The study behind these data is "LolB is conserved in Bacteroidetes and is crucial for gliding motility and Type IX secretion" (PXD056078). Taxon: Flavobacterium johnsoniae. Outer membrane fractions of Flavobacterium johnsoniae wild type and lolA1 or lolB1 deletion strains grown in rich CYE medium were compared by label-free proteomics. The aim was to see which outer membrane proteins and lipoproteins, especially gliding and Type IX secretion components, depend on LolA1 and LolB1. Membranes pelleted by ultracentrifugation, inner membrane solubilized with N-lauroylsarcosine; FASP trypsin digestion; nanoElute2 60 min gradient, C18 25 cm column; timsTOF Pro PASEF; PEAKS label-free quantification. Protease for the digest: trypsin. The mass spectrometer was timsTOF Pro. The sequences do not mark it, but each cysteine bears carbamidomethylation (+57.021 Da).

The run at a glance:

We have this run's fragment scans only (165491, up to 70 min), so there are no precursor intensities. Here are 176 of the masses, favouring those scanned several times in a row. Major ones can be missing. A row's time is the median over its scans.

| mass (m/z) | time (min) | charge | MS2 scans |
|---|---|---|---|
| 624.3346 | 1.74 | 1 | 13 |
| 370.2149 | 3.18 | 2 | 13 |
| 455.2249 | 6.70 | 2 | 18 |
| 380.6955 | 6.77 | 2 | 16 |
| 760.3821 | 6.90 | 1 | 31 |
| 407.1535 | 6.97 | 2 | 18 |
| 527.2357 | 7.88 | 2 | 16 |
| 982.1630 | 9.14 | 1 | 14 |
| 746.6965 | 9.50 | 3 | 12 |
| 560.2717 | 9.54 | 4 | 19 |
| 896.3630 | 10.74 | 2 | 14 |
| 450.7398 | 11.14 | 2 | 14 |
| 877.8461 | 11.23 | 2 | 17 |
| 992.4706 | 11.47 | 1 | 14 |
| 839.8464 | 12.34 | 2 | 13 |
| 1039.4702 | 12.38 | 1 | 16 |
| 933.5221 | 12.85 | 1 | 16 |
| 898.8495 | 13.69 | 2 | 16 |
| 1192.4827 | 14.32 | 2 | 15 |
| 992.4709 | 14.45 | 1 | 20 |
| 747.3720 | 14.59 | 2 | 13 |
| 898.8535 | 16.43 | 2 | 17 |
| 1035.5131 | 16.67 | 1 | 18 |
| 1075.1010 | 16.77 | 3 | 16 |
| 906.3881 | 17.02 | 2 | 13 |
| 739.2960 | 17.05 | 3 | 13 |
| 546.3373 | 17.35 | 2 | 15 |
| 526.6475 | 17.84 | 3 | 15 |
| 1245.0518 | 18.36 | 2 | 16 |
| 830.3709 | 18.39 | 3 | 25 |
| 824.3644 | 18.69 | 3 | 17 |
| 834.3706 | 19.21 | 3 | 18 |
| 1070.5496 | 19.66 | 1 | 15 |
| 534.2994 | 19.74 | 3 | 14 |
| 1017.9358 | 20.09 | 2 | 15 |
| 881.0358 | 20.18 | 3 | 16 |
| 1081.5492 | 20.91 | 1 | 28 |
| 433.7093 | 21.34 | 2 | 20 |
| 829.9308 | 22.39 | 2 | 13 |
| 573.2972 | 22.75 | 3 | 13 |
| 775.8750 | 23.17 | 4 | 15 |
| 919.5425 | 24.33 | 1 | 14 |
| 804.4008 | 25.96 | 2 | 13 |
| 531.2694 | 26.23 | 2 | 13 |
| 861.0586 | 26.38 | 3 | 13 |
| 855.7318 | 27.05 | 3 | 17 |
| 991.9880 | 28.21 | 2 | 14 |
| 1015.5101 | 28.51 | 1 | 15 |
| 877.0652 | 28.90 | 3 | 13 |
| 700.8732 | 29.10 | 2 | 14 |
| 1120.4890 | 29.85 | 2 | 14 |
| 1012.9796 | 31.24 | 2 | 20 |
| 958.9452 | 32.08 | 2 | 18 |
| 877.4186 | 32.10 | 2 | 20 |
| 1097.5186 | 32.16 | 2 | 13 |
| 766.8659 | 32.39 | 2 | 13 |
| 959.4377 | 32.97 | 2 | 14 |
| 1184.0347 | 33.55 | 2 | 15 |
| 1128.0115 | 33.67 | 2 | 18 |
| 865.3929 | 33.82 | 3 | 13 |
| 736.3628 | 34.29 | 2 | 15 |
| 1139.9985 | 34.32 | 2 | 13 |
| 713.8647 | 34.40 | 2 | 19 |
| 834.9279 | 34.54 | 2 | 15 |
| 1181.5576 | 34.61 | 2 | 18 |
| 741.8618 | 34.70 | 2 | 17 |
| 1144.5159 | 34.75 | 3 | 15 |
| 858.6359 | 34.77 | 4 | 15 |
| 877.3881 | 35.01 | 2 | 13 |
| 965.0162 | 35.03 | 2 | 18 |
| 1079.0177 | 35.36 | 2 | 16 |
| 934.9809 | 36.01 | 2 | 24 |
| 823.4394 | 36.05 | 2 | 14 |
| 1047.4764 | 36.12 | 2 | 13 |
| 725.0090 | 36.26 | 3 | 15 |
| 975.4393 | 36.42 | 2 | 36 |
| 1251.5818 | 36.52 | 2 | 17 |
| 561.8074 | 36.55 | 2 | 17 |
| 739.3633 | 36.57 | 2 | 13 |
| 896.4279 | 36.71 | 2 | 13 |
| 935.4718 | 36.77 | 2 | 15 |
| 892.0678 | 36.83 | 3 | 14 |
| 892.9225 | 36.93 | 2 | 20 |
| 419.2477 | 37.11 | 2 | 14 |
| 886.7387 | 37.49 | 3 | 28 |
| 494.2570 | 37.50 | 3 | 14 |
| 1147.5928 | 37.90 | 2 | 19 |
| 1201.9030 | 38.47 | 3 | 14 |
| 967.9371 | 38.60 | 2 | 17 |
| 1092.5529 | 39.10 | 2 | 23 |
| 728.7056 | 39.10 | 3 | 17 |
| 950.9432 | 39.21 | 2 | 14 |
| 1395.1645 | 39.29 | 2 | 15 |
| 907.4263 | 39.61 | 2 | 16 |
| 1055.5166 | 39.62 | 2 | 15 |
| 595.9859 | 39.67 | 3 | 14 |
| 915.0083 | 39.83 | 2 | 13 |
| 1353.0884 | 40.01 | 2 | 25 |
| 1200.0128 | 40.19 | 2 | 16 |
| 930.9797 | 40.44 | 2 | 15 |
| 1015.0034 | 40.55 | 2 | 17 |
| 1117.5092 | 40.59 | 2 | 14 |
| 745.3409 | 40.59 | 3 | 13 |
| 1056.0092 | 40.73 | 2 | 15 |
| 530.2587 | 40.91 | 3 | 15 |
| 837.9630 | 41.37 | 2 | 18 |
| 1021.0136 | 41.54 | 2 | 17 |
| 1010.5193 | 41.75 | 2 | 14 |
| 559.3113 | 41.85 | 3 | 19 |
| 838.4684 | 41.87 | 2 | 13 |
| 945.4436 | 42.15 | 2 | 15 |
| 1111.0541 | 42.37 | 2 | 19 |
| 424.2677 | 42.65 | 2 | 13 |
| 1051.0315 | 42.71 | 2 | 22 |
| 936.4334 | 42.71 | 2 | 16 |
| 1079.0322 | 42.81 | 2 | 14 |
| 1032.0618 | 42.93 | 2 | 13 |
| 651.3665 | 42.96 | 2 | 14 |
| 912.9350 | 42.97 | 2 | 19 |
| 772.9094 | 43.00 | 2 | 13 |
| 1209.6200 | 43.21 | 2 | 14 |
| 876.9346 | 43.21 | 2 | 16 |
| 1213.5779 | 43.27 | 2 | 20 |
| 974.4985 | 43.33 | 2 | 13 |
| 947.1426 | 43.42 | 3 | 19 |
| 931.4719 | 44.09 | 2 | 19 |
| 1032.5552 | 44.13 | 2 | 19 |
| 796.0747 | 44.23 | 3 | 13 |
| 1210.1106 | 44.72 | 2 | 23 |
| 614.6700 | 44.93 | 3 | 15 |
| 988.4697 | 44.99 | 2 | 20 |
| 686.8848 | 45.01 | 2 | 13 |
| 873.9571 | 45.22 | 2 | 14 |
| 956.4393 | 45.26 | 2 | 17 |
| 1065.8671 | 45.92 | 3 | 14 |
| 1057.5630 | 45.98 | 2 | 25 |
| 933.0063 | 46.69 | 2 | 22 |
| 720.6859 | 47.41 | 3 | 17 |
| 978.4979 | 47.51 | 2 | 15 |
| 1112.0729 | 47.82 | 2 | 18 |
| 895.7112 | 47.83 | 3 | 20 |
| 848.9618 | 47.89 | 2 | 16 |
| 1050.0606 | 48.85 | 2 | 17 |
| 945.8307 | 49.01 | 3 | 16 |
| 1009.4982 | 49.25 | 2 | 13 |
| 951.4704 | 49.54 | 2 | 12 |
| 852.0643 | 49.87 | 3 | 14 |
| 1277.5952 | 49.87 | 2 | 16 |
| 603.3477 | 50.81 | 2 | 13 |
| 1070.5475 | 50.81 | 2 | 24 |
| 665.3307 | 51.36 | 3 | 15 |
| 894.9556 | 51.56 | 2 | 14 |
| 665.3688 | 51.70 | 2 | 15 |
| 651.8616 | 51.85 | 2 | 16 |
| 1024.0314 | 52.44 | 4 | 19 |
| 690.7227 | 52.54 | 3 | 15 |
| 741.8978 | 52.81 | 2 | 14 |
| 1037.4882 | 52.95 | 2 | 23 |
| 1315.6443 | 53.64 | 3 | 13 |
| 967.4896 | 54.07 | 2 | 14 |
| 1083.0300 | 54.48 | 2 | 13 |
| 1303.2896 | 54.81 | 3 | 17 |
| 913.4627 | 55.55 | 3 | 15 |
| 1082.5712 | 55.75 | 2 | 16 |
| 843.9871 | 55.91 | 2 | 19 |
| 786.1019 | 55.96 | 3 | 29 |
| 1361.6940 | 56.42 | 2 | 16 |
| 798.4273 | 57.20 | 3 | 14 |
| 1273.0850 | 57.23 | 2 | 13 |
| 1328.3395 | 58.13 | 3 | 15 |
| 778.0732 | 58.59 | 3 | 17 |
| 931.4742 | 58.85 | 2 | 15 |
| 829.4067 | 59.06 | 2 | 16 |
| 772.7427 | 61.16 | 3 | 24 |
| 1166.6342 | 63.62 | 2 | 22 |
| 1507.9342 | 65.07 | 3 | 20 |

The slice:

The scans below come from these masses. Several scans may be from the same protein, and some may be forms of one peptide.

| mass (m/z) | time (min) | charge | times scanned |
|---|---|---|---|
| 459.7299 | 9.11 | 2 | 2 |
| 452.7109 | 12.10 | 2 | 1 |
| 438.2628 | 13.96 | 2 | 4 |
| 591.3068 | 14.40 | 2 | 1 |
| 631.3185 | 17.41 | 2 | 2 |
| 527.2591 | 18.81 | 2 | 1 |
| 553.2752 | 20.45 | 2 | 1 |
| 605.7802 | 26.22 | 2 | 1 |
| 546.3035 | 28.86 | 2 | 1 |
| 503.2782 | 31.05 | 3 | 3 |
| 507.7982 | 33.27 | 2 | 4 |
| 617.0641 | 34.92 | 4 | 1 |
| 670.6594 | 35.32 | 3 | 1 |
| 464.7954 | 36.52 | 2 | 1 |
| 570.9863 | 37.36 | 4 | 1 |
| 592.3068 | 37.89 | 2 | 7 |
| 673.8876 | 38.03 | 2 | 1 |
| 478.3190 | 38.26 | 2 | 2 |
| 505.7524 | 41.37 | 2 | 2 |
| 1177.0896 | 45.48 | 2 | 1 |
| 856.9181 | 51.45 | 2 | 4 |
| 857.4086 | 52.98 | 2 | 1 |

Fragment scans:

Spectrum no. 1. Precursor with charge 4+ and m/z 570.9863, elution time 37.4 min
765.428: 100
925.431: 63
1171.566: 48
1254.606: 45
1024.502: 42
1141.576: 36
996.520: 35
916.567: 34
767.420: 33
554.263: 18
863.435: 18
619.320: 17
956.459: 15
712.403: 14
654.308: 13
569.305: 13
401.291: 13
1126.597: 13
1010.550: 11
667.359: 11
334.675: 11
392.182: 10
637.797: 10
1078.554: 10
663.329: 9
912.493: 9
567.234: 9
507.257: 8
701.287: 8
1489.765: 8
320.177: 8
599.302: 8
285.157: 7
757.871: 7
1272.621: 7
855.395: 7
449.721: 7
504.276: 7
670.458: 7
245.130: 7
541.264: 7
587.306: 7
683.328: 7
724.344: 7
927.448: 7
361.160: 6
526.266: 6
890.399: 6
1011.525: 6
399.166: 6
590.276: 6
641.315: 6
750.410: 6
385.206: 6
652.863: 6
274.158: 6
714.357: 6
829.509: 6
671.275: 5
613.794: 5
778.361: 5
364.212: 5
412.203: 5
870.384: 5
Matched peaks: y11^2+ at 701.287; b4-H2O at 399.166; a3 at 274.158
Potential peptides:
1. MAVDTCTTIFYVDDDEDDR	weak, 45%
Source protein: Response regulator receiver domain-containing protein (SAMN05444388_11665, A0A1M5VA53), if the peptide is right
Probable second peptide in the scan: AAHHHIEEVFTPFPVHGLDK/4 at m/z 571.05, with y5 at 569.305; y7 at 765.428; y8 at 912.493; b8 at 925.431; b9 at 1024.502; b10 at 1171.566

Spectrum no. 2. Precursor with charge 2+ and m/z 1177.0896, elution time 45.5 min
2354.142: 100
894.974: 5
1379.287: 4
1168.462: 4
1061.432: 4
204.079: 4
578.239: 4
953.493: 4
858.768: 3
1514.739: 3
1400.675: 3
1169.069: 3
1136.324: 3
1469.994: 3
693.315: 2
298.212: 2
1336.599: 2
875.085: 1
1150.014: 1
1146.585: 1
Matched peaks: y12 at 1400.675; y13 +N at 1514.739; b3 +AIL at 298.212; b9 at 953.493
Potential peptides:
1. AILICNPGNPTGYLYSETEIK	weak, 60%
Source protein: Aminotransferase (SAMN05444388_10511, A0A1M5NHF8), if the peptide is right

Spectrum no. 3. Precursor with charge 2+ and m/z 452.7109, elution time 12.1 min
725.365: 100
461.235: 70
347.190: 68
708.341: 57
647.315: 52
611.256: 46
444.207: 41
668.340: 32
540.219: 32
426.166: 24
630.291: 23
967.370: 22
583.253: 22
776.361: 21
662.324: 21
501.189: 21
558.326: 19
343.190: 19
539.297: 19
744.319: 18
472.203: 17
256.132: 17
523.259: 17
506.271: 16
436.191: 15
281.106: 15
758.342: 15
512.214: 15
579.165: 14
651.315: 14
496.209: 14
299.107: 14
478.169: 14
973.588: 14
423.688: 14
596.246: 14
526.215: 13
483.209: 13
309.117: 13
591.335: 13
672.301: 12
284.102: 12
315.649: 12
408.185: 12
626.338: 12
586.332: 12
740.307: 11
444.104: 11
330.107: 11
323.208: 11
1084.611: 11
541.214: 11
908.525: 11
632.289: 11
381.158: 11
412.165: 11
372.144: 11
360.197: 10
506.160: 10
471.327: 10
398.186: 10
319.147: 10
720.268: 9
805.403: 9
Matched peaks: y3 +AEK at 347.190; y4 +N at 461.235; y5 +W at 647.315; y6 +E at 776.361; y5-NH3 at 630.291; y5-NH3^2+ at 315.649; y6-H2O at 758.342; b4-H2O at 540.219; b4-NH3 at 541.214; b5-H2O at 611.256; b6-H2O at 740.307; prec-NH3^2+ at 444.207
Potential peptides:
1. QEWNAEK	very strong, 98%
Source protein: 4Fe-4S ferredoxin, iron-sulfur binding domain protein (Fjoh_2539, A5FGW2)

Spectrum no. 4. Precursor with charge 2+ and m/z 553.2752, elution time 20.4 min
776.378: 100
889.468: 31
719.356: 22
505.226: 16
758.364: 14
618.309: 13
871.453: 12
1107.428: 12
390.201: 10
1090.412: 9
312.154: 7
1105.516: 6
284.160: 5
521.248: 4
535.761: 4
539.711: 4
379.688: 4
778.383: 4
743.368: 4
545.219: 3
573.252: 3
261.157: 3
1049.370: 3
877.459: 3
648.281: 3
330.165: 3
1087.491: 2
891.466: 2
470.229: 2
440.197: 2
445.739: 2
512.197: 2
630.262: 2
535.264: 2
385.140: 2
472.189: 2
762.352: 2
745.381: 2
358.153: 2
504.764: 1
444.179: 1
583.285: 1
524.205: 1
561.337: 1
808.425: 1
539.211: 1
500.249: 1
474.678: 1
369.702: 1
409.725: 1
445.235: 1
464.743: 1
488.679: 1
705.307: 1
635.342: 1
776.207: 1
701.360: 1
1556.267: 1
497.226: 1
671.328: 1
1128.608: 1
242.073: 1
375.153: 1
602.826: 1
Matched peaks: y3 +GGK at 261.157; y4 +E at 390.201; y5 +D at 505.226; y6 +I at 618.309; y7 +T at 719.356; y8 +G at 776.378; y9 +I at 889.468; y9^2+ at 445.235; b3 +DTI at 330.165; y8-H2O at 758.364; y8-H2O^2+ at 379.688; y9-H2O at 871.453; b3-H2O at 312.154; b5-H2O at 470.229
Potential peptides:
1. DTIGTIDEGGK	very strong, 99%
Source protein: 4Fe-4S ferredoxin, iron-sulfur binding domain protein (Fjoh_2539, A5FGW2)

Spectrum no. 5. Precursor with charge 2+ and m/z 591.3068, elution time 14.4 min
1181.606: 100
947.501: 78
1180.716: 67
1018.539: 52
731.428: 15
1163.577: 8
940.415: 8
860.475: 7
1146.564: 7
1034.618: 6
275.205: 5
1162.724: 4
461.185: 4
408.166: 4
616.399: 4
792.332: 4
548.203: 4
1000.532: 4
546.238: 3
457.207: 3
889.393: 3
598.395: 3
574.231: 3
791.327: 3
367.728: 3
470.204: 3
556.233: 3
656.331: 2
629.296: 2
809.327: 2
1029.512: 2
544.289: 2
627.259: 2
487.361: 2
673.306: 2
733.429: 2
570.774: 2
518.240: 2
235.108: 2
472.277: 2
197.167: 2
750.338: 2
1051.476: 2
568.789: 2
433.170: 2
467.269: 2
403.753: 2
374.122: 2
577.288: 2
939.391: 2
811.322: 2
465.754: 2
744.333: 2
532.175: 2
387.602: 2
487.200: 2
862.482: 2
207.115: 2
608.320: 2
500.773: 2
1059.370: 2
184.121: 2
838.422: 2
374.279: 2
Matched peaks: y2 +KK at 275.205; y3 +V at 374.279; y4 +I at 487.361; y5 +E at 616.399; y6 +D at 731.428; y7 +E at 860.475; y8 +S at 947.501; y9 +A at 1018.539; b2 +YA at 235.108; y5-H2O at 598.395; y9-H2O at 1000.532; y9-H2O^2+ at 500.773; b4-H2O at 433.170; b5-H2O at 548.203; b8-H2O at 889.393; a2 at 207.115; prec at 1181.606; int EDEI at 487.200
Potential peptides:
1. YASEDEIVKK	very strong, 99%
Source protein: 4Fe-4S ferredoxin, iron-sulfur binding domain protein (Fjoh_2539, A5FGW2)

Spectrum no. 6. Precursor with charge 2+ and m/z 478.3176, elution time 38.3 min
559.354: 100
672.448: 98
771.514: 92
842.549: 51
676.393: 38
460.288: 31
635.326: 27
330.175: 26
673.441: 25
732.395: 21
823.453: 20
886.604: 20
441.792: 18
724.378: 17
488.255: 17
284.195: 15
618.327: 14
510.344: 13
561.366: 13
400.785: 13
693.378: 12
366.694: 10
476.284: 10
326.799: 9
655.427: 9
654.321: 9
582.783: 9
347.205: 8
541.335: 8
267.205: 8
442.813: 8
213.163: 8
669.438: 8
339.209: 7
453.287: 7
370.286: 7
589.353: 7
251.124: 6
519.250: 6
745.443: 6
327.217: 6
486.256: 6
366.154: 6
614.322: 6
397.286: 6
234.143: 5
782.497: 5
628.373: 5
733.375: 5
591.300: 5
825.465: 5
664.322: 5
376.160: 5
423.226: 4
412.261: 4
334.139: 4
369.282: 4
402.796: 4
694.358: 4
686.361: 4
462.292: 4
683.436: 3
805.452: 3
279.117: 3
Matched peaks: y3 +TAR at 347.205; y4 +L at 460.288; y5 +V at 559.354; y6 +I at 672.448; y7 +V at 771.514; y8 +A at 842.549; b3 +IAV at 284.195; b4 +I at 397.286; y3-NH3 at 330.175; y5-H2O at 541.335
Potential peptides:
1. IAVIVLTAR	very strong, 99%
Source protein: DNA-binding response regulator, OmpR family, contains REC and winged-helix (WHTH) domain (SAMN05444388_101308, A0A1M6RA59)

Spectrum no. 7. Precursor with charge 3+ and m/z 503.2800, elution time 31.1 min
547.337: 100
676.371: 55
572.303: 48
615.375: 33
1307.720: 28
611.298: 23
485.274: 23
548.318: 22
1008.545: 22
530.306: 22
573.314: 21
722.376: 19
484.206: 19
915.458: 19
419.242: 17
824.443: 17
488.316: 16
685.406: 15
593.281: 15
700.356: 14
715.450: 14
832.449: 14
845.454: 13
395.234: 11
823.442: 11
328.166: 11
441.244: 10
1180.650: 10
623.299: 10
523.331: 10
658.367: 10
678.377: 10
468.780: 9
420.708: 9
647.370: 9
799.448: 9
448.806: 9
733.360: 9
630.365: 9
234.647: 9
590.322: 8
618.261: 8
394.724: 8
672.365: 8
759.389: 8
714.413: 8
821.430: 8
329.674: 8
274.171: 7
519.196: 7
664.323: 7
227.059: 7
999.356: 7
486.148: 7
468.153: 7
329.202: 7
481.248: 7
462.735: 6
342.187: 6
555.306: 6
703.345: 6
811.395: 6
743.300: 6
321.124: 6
Matched peaks: y4 at 547.337; y4^2+ at 274.171; y5 +E at 676.371; y6 +F at 823.442; y9^2+ +NEI at 590.322; y10 +K at 1307.720; b5 at 572.303; b7 +IF at 832.449; b8^2+ +E at 481.248; y4-NH3 at 530.306; y5-H2O at 658.367; b11-H2O^2+ at 672.365; int IKNE at 485.274
Potential peptides:
1. SIKNEIFEPFRK	very strong, 99%
Source protein: DUF748 domain-containing protein (SAMN05444388_11123, A0A1M5T805)

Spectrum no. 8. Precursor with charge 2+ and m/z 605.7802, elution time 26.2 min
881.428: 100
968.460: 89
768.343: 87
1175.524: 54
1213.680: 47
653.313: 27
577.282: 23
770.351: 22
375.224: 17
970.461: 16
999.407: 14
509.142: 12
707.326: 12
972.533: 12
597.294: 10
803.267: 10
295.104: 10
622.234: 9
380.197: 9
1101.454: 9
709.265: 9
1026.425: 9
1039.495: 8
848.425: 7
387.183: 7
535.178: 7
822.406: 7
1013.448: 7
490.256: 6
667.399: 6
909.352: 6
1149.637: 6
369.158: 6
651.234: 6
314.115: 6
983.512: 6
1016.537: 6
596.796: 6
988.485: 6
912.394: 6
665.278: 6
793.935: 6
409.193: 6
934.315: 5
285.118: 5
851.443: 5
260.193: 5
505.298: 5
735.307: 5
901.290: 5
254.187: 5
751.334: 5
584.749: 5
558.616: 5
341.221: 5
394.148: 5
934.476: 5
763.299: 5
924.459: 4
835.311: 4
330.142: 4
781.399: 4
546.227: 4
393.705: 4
Matched peaks: y2 +LK at 260.193; y3 +D at 375.224; y4 +D at 490.256; y5 +Y at 653.313; y6 +D at 768.343; y7 +L at 881.428; y8 +S at 968.460; y9 +A at 1039.495; y10^2+ +N at 577.282; b4 at 330.142
Potential peptides:
1. GNASLDYDDLK	very strong, 99%
Source protein: DUF748 domain-containing protein (SAMN05444388_11123, A0A1M5T805)

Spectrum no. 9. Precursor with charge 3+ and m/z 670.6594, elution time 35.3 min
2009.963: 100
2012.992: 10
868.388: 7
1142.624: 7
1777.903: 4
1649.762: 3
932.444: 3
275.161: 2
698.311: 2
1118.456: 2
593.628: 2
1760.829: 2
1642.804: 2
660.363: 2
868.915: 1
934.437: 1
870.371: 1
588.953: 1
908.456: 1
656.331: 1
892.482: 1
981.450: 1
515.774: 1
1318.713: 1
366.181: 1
Matched peaks: y7 at 892.482; y9 +IH at 1142.624; y13 at 1649.762; y14 +K at 1777.903; b8 at 981.450; b14^2+ at 868.388; b15^2+ +Q at 932.444; y14-NH3 at 1760.829; prec at 2009.963
Potential peptides:
1. TMKDYNDIHFELIDQK	strong, 90%
Source protein: 4Fe-4S ferredoxin, iron-sulfur binding domain protein (Fjoh_2539, A5FGW2)

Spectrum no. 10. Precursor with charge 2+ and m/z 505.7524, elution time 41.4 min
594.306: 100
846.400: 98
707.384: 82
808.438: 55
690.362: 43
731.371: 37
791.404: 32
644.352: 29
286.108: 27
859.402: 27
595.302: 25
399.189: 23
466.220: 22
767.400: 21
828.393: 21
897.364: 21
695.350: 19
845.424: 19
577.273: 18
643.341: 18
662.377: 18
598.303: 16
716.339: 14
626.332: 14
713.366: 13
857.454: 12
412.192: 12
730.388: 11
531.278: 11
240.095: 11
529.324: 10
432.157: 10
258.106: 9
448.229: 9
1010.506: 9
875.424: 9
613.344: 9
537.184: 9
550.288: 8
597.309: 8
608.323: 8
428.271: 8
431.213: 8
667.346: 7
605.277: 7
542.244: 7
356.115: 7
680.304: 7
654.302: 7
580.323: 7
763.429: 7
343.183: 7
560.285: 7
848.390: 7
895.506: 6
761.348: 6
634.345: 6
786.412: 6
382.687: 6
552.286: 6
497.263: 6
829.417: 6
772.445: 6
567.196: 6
Matched peaks: y4 at 594.306; y5 +I at 707.384; y6 +T at 808.438; y7^2+ +S at 448.229; b6 at 731.371; b7 +N at 845.424; y4-NH3 at 577.273; y5-NH3 at 690.362; y6-NH3 at 791.404; b3-H2O at 286.108; b4-H2O at 399.189; b6-H2O at 713.366; b7-NH3 at 828.393
Potential peptides:
1. DSTIKWNF	very strong, 99%
Source protein: Cytochrome C oxidase subunit IV (SAMN05444388_101253, A0A1M5G4Y5)

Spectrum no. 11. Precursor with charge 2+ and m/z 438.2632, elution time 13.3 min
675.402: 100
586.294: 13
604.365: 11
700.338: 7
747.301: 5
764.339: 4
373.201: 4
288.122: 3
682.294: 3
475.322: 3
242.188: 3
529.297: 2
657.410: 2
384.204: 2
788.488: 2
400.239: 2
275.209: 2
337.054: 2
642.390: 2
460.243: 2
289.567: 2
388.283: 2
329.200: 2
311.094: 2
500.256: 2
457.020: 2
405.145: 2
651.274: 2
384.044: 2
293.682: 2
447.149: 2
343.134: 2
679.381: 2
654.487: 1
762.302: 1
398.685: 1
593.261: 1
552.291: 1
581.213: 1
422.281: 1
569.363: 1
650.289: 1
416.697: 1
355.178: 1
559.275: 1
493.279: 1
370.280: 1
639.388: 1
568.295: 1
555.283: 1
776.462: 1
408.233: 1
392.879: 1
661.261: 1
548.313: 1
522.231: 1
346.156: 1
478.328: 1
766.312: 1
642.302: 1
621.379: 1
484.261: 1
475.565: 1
Matched peaks: y2 +KK at 275.209; y4 +SL at 475.322; y5 +E at 604.365; y6 +A at 675.402; y7 +I at 788.488; y3-H2O at 370.280; y5-H2O^2+ at 293.682; y6-H2O^2+ at 329.200; int LK at 242.188
Potential peptides:
1. SIAESLKK	very strong, 98%
Source protein: DUF748 domain-containing protein (SAMN05444388_11123, A0A1M5T805)

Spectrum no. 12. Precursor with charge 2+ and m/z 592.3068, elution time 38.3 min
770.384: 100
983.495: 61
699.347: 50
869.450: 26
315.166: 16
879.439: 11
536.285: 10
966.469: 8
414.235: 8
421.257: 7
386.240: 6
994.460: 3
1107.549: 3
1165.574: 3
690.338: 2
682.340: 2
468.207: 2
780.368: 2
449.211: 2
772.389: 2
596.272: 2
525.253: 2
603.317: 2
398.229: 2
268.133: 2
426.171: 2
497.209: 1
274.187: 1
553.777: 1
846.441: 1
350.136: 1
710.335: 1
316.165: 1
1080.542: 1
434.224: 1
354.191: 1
Matched peaks: y2 +VR at 274.187; y3 +F at 421.257; y4 +D at 536.285; y5 +Y at 699.347; y6 +A at 770.384; y7 +V at 869.450; y8 +N at 983.495; b3 +SIN at 315.166; b4 +V at 414.235; y8-NH3 at 966.469; a4 at 386.240; int AYD at 350.136
Potential peptides:
1. SINVAYDFVR	very strong, 99%
Source protein: 4Fe-4S ferredoxin, iron-sulfur binding domain protein (Fjoh_2539, A5FGW2)

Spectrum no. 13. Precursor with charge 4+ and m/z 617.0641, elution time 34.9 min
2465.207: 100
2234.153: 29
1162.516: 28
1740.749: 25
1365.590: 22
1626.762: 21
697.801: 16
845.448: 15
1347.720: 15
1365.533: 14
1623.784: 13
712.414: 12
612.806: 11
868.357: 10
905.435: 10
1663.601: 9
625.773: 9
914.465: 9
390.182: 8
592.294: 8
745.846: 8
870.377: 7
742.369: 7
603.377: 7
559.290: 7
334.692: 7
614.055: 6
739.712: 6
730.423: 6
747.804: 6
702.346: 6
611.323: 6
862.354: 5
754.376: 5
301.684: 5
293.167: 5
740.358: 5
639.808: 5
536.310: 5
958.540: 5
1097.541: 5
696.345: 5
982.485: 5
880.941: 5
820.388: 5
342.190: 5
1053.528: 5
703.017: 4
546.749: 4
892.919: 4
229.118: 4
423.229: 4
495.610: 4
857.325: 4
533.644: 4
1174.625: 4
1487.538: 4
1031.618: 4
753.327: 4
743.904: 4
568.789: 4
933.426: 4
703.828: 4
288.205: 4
Matched peaks: y2 +IR at 288.205; y5^2+ +KGE at 301.684; y6 +Q at 730.423; y7 +D at 845.448; y7^2+ at 423.229; y8 +I at 958.540; y9^2+ +L at 536.310; y11 +FE at 1347.720; y17^3+ at 702.346; b6 at 753.327; b7 +D at 868.357; b11^2+ at 697.801; y5-NH3^2+ at 293.167; y6-H2O at 712.414; b12-NH3^2+ at 745.846; prec-NH3^4+ at 612.806; prec at 2465.207
Potential peptides:
1. TMKDYNDIHFELIDQKGEIR	very strong, 99%
Source protein: 4Fe-4S ferredoxin, iron-sulfur binding domain protein (Fjoh_2539, A5FGW2)

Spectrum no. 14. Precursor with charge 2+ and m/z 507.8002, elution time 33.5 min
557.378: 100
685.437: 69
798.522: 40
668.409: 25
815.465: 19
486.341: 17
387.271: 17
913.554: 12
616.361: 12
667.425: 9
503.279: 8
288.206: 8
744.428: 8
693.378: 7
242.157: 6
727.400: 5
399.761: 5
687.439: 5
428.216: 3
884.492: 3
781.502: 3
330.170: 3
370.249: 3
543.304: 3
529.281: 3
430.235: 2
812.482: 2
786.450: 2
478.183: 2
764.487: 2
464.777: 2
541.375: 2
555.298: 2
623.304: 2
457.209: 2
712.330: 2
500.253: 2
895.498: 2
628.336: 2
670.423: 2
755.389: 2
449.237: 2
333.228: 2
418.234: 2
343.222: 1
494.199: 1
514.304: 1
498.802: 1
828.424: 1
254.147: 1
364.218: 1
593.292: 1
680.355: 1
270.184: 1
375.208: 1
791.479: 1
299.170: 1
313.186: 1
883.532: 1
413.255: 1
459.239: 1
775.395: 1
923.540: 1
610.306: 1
Matched peaks: y2 +LR at 288.206; y3 +V at 387.271; y4 +V at 486.341; y5 +A at 557.378; y6 +Q at 685.437; y6^2+ at 343.222; y7 +L at 798.522; y7^2+ at 399.761; y8 +D at 913.554; b3 +TDL at 330.170; b6 +QAV at 628.336; b7 +V at 727.400; y3-NH3 at 370.249; y6-NH3 at 668.409; y7-NH3 at 781.502; prec-H2O^2+ at 498.802; int AVV at 270.184; int QAV at 299.170; int LQA at 313.186; int DLQA at 428.216
Potential peptides:
1. TDLQAVVLR	very strong, 99%
Source protein: 4Fe-4S ferredoxin, iron-sulfur binding domain protein (Fjoh_2539, A5FGW2)

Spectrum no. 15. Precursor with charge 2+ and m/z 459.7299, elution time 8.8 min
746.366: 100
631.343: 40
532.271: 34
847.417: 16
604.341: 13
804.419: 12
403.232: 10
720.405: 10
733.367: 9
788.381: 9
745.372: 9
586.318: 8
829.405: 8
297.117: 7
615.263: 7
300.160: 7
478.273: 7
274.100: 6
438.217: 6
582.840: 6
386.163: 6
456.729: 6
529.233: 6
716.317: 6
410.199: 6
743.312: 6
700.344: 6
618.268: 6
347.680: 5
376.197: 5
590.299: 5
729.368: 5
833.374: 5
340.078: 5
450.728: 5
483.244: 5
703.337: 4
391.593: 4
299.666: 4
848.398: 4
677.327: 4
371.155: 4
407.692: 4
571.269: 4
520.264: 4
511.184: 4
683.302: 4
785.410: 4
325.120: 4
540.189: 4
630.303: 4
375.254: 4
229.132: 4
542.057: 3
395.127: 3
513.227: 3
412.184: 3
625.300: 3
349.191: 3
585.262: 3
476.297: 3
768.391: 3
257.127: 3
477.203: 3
Matched peaks: y3 +VER at 403.232; y4 +E at 532.271; y5 +V at 631.343; y6 +D at 746.366; prec-H2O^2+ at 450.728
Potential peptides:
1. TADVEVER	moderate, 65%
Source protein: DUF748 domain-containing protein (SAMN05444388_11123, A0A1M5T805), if the peptide is right

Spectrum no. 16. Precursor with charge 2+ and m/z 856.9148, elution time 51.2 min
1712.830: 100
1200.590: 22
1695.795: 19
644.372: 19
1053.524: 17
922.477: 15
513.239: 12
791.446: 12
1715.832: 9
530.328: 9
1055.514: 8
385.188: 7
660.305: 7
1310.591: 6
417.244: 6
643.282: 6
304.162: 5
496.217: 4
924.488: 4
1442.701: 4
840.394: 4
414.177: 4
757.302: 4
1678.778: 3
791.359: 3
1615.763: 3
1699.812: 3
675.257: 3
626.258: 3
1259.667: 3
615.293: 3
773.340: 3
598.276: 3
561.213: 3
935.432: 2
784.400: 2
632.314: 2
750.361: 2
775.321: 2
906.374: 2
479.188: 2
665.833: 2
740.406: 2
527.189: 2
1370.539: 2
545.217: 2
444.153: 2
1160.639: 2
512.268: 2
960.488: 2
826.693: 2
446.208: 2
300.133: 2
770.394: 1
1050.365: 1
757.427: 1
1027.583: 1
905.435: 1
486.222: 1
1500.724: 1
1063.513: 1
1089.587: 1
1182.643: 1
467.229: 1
Matched peaks: y2 +ER at 304.162; y3 +I at 417.244; y4 +I at 530.328; y5 +N at 644.372; y6 +F at 791.446; y7 +M at 922.477; y8 +M at 1053.524; y9 +F at 1200.590; y11 +NQ at 1442.701; y12^2+ +G at 750.361; b4 at 385.188; b5 +Q at 513.239; b6 +F at 660.305; b7 +M at 791.359; b5-NH3 at 496.217; b6-NH3 at 643.282; b7-H2O at 773.340; a6 at 632.314; prec at 1712.830; int GNQ at 300.133
Potential peptides:
1. VNGNQFMMFNIIER	very strong, 99%
Source protein: 4Fe-4S ferredoxin, iron-sulfur binding domain protein (Fjoh_2539, A5FGW2)

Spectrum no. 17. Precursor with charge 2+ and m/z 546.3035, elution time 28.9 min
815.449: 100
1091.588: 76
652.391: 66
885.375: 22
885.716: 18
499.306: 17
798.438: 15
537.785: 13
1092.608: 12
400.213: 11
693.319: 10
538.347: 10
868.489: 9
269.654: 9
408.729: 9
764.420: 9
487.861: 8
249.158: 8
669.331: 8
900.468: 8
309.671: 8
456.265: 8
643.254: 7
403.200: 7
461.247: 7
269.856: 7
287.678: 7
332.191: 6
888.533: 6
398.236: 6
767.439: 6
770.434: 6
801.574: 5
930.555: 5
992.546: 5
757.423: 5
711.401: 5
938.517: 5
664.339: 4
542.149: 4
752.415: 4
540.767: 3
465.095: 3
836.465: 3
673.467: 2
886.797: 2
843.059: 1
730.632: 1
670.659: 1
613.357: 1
Matched peaks: y4 at 538.347; y5 +N at 652.391; y6 +Y at 815.449; y6-NH3 at 798.438; y7-NH3^2+ at 456.265; b7-NH3 at 900.468; a2 at 249.158; prec-NH3^2+ at 537.785
Potential peptides:
1. YLYNHLLR	strong, 90%
Source protein: DUF748 domain-containing protein (SAMN05444388_11123, A0A1M5T805)

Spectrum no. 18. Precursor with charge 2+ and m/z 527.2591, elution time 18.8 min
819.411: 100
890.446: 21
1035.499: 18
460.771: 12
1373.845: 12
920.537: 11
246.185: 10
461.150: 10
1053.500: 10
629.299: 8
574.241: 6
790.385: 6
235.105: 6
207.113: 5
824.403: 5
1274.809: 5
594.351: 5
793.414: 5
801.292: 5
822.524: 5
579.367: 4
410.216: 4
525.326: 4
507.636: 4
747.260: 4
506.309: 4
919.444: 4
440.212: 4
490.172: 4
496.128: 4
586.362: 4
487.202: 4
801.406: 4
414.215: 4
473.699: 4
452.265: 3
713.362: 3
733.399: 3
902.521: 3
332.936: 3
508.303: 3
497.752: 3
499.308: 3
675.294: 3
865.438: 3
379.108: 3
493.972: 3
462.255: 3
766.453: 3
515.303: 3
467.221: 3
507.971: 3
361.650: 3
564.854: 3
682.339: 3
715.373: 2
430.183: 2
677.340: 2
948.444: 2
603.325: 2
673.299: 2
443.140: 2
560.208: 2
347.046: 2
Compared with scan 5, this peptide measures about 128.10 Da lighter. The peaks in common include that scan's b2. Moved by the same mass: that scan's y3 to 246.185 (y2 here), y6 to 603.325 (y5 here), y8 to 819.411 (y7 here), y9 to 890.446 (y8 here).
Matched peaks: y2 +VK at 246.185; y5 +DEI at 603.325; y7 +SE at 819.411; y7^2+ at 410.216; y8 +A at 890.446; b2 +YA at 235.105; y7-H2O at 801.406; a2 at 207.113; int SEDE at 461.150; int EDEI at 487.202
Potential peptides:
1. YASEDEIVK	strong, 90%
Source protein: 4Fe-4S ferredoxin, iron-sulfur binding domain protein (Fjoh_2539, A5FGW2)

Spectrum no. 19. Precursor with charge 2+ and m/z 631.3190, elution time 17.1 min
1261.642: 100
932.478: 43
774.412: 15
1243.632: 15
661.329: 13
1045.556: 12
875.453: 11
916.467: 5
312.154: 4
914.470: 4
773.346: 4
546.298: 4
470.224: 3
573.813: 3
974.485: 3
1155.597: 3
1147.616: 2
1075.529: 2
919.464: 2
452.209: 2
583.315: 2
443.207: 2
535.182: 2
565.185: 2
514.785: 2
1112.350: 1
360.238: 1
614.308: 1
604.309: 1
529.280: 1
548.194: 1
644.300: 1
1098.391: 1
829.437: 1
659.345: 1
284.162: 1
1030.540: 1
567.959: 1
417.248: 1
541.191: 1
Compared with scan 4, this peptide measures about 156.09 Da heavier. Shifted by that mass: that scan's y4 to 546.298 (y5 here), y5 to 661.329 (y6 here), y6 to 774.412 (y7 here), y7 to 875.453 (y8 here), y8 to 932.478 (y9 here).
Matched peaks: y3 +GKR at 360.238; y5 +EG at 546.298; y6 +D at 661.329; y7 +I at 774.412; y8 +T at 875.453; y9 +G at 932.478; y10 +I at 1045.556; y11^2+ +T at 573.813; y5-NH3 at 529.280; y6-NH3 at 644.300; y9-H2O at 914.470; b3-H2O at 312.154; b5-H2O at 470.224; b6-H2O at 583.315; prec at 1261.642
Potential peptides:
1. DTIGTIDEGGKR	very strong, 99%
Source protein: 4Fe-4S ferredoxin, iron-sulfur binding domain protein (Fjoh_2539, A5FGW2)

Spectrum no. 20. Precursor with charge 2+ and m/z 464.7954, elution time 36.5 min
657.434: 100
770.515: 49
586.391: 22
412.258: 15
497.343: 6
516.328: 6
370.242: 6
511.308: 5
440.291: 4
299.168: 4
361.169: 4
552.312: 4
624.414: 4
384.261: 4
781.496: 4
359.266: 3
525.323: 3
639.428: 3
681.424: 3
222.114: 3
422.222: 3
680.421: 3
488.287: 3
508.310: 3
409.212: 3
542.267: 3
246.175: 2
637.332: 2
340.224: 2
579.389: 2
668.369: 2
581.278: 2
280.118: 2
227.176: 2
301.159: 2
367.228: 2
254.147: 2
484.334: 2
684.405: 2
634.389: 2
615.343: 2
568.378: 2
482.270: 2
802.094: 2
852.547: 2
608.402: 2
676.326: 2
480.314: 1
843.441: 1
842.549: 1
Matched peaks: y3 +LVK at 359.266; y5 +NL at 586.391; y6 +A at 657.434; y7 +I at 770.515; b3-H2O at 254.147; b6-H2O at 552.312; int LL at 227.176; int IANL at 412.258
Potential peptides:
1. SAIANLLVK	very strong, 99%
Source protein: DUF748 domain-containing protein (SAMN05444388_11123, A0A1M5T805)

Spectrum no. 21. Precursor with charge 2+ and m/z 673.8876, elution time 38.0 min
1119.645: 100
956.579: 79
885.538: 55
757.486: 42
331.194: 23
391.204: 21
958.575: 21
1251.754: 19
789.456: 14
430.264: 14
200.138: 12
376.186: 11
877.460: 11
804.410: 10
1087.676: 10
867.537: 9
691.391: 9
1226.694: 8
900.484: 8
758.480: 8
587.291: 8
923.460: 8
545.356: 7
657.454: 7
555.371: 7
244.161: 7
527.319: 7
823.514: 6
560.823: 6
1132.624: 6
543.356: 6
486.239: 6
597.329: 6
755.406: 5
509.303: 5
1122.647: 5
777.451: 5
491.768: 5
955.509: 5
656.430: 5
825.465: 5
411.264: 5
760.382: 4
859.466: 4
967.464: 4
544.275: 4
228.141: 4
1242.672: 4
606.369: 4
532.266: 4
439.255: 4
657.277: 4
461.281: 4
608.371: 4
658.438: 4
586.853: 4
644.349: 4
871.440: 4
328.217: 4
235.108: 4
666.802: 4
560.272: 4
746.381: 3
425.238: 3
Matched peaks: y2 +PK at 244.161; y3 +S at 331.194; y4 +V at 430.264; y5 +L at 543.356; y6 +L at 656.430; y7 +T at 757.486; y8 +Q at 885.538; y9 +A at 956.579; y10 +Y at 1119.645; b3 +NIY at 391.204; b7 at 804.410; y8-H2O at 867.537; b8-NH3 at 900.484; a2 at 200.138; int YA at 235.108
Potential peptides:
1. NIYAQTLLVSPK	very strong, 99%
Source protein: a variant or close relative of DUF748 domain-containing protein (SAMN05444388_11123, A0A1M5T805)

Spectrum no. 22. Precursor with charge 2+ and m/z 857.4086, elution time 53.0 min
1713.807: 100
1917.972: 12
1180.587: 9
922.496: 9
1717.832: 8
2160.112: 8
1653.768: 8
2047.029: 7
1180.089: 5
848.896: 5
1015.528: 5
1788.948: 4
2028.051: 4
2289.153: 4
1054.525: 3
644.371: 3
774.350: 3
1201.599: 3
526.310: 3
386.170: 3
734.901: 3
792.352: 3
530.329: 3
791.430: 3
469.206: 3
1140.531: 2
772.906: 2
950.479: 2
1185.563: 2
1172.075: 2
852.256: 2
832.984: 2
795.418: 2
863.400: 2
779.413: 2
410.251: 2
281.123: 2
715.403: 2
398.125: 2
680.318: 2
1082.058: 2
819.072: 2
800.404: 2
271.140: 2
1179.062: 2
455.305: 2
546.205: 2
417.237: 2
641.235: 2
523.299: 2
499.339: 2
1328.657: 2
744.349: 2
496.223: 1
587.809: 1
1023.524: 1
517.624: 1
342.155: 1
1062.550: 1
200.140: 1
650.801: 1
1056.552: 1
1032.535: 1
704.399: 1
Matched peaks: y4 at 530.329; y5 +N at 644.371; y6 +F at 791.430; y7 +M at 922.496; y10 +QFM at 1328.657; b3 +VNG at 271.140; b4 +N[Deamidated] at 386.170; b5-H2O at 496.223; prec-NH3^2+ at 848.896; prec at 1713.807
Potential peptides:
1. VNGN[Deamidated]QFMMFNIIER	weak, 45%
2. VN[Deamidated]GNQFMMFNIIER	very weak, 20%
The doubt is over which residue is modified.
Source protein: 4Fe-4S ferredoxin, iron-sulfur binding domain protein (Fjoh_2539, A5FGW2), if the peptide is right

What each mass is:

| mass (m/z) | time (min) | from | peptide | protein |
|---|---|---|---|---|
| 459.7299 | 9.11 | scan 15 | TADVEVER (uncertain) | DUF748 domain-containing protein (A0A1M5T805), if the peptide is right |
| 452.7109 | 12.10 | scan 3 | QEWNAEK | 4Fe-4S ferredoxin, iron-sulfur binding domain protein (A5FGW2) |
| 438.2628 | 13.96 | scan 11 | SIAESLKK | DUF748 domain-containing protein (A0A1M5T805) |
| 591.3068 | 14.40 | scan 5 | YASEDEIVKK | 4Fe-4S ferredoxin, iron-sulfur binding domain protein (A5FGW2) |
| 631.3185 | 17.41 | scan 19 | DTIGTIDEGGKR | 4Fe-4S ferredoxin, iron-sulfur binding domain protein (A5FGW2) |
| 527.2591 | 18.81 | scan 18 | YASEDEIVK | 4Fe-4S ferredoxin, iron-sulfur binding domain protein (A5FGW2) |
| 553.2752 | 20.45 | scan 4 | DTIGTIDEGGK | 4Fe-4S ferredoxin, iron-sulfur binding domain protein (A5FGW2) |
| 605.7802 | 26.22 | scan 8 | GNASLDYDDLK | DUF748 domain-containing protein (A0A1M5T805) |
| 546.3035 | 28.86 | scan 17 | YLYNHLLR | DUF748 domain-containing protein (A0A1M5T805) |
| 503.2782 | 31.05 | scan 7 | SIKNEIFEPFRK | DUF748 domain-containing protein (A0A1M5T805) |
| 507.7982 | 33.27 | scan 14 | TDLQAVVLR | 4Fe-4S ferredoxin, iron-sulfur binding domain protein (A5FGW2) |
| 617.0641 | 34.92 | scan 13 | TMKDYNDIHFELIDQKGEIR | 4Fe-4S ferredoxin, iron-sulfur binding domain protein (A5FGW2) |
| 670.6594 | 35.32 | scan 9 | TMKDYNDIHFELIDQK | 4Fe-4S ferredoxin, iron-sulfur binding domain protein (A5FGW2) |
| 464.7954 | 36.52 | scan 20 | SAIANLLVK | DUF748 domain-containing protein (A0A1M5T805) |
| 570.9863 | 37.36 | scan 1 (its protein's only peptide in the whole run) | MAVDTCTTIFYVDDDEDDR (only a guess) | Response regulator receiver domain-containing protein (A0A1M5VA53), if the peptide is right (rests on one peptide) |
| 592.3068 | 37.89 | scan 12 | SINVAYDFVR | 4Fe-4S ferredoxin, iron-sulfur binding domain protein (A5FGW2) |
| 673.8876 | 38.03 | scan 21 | NIYAQTLLVSPK | a variant or close relative of DUF748 domain-containing protein (A0A1M5T805) |
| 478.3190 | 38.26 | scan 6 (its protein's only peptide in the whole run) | IAVIVLTAR | DNA-binding response regulator, OmpR family, contains REC and winged-helix (WHTH) domain (A0A1M6RA59) (rests on one peptide) |
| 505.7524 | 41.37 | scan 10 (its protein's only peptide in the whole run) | DSTIKWNF | Cytochrome C oxidase subunit IV (A0A1M5G4Y5) (rests on one peptide) |
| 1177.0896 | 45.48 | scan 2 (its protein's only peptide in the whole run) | AILICNPGNPTGYLYSETEIK (uncertain) | Aminotransferase (A0A1M5NHF8), if the peptide is right (rests on one peptide) |
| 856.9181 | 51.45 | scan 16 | VNGNQFMMFNIIER | 4Fe-4S ferredoxin, iron-sulfur binding domain protein (A5FGW2) |
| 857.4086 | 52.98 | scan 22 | VNGN[Deamidated]QFMMFNIIER (only a guess) | 4Fe-4S ferredoxin, iron-sulfur binding domain protein (A5FGW2), if the peptide is right |

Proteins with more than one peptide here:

- Scans 3, 4, 5, 9, 12, 13, 14, 16, 18 and 19: 10 peptides of 4Fe-4S ferredoxin, iron-sulfur binding domain protein (Fjoh_2539, A5FGW2). These scans cover residues 11-22, 57-70, 144-150, 237-246, 320-329, 360-368 and 393-412 of its 472 residues. Scan 22 may belong here too.
- Scans 7, 8, 11, 17, 20 and 21: 6 peptides of DUF748 domain-containing protein (SAMN05444388_11123, A0A1M5T805) or of its close relatives. Scan 15 may belong here too.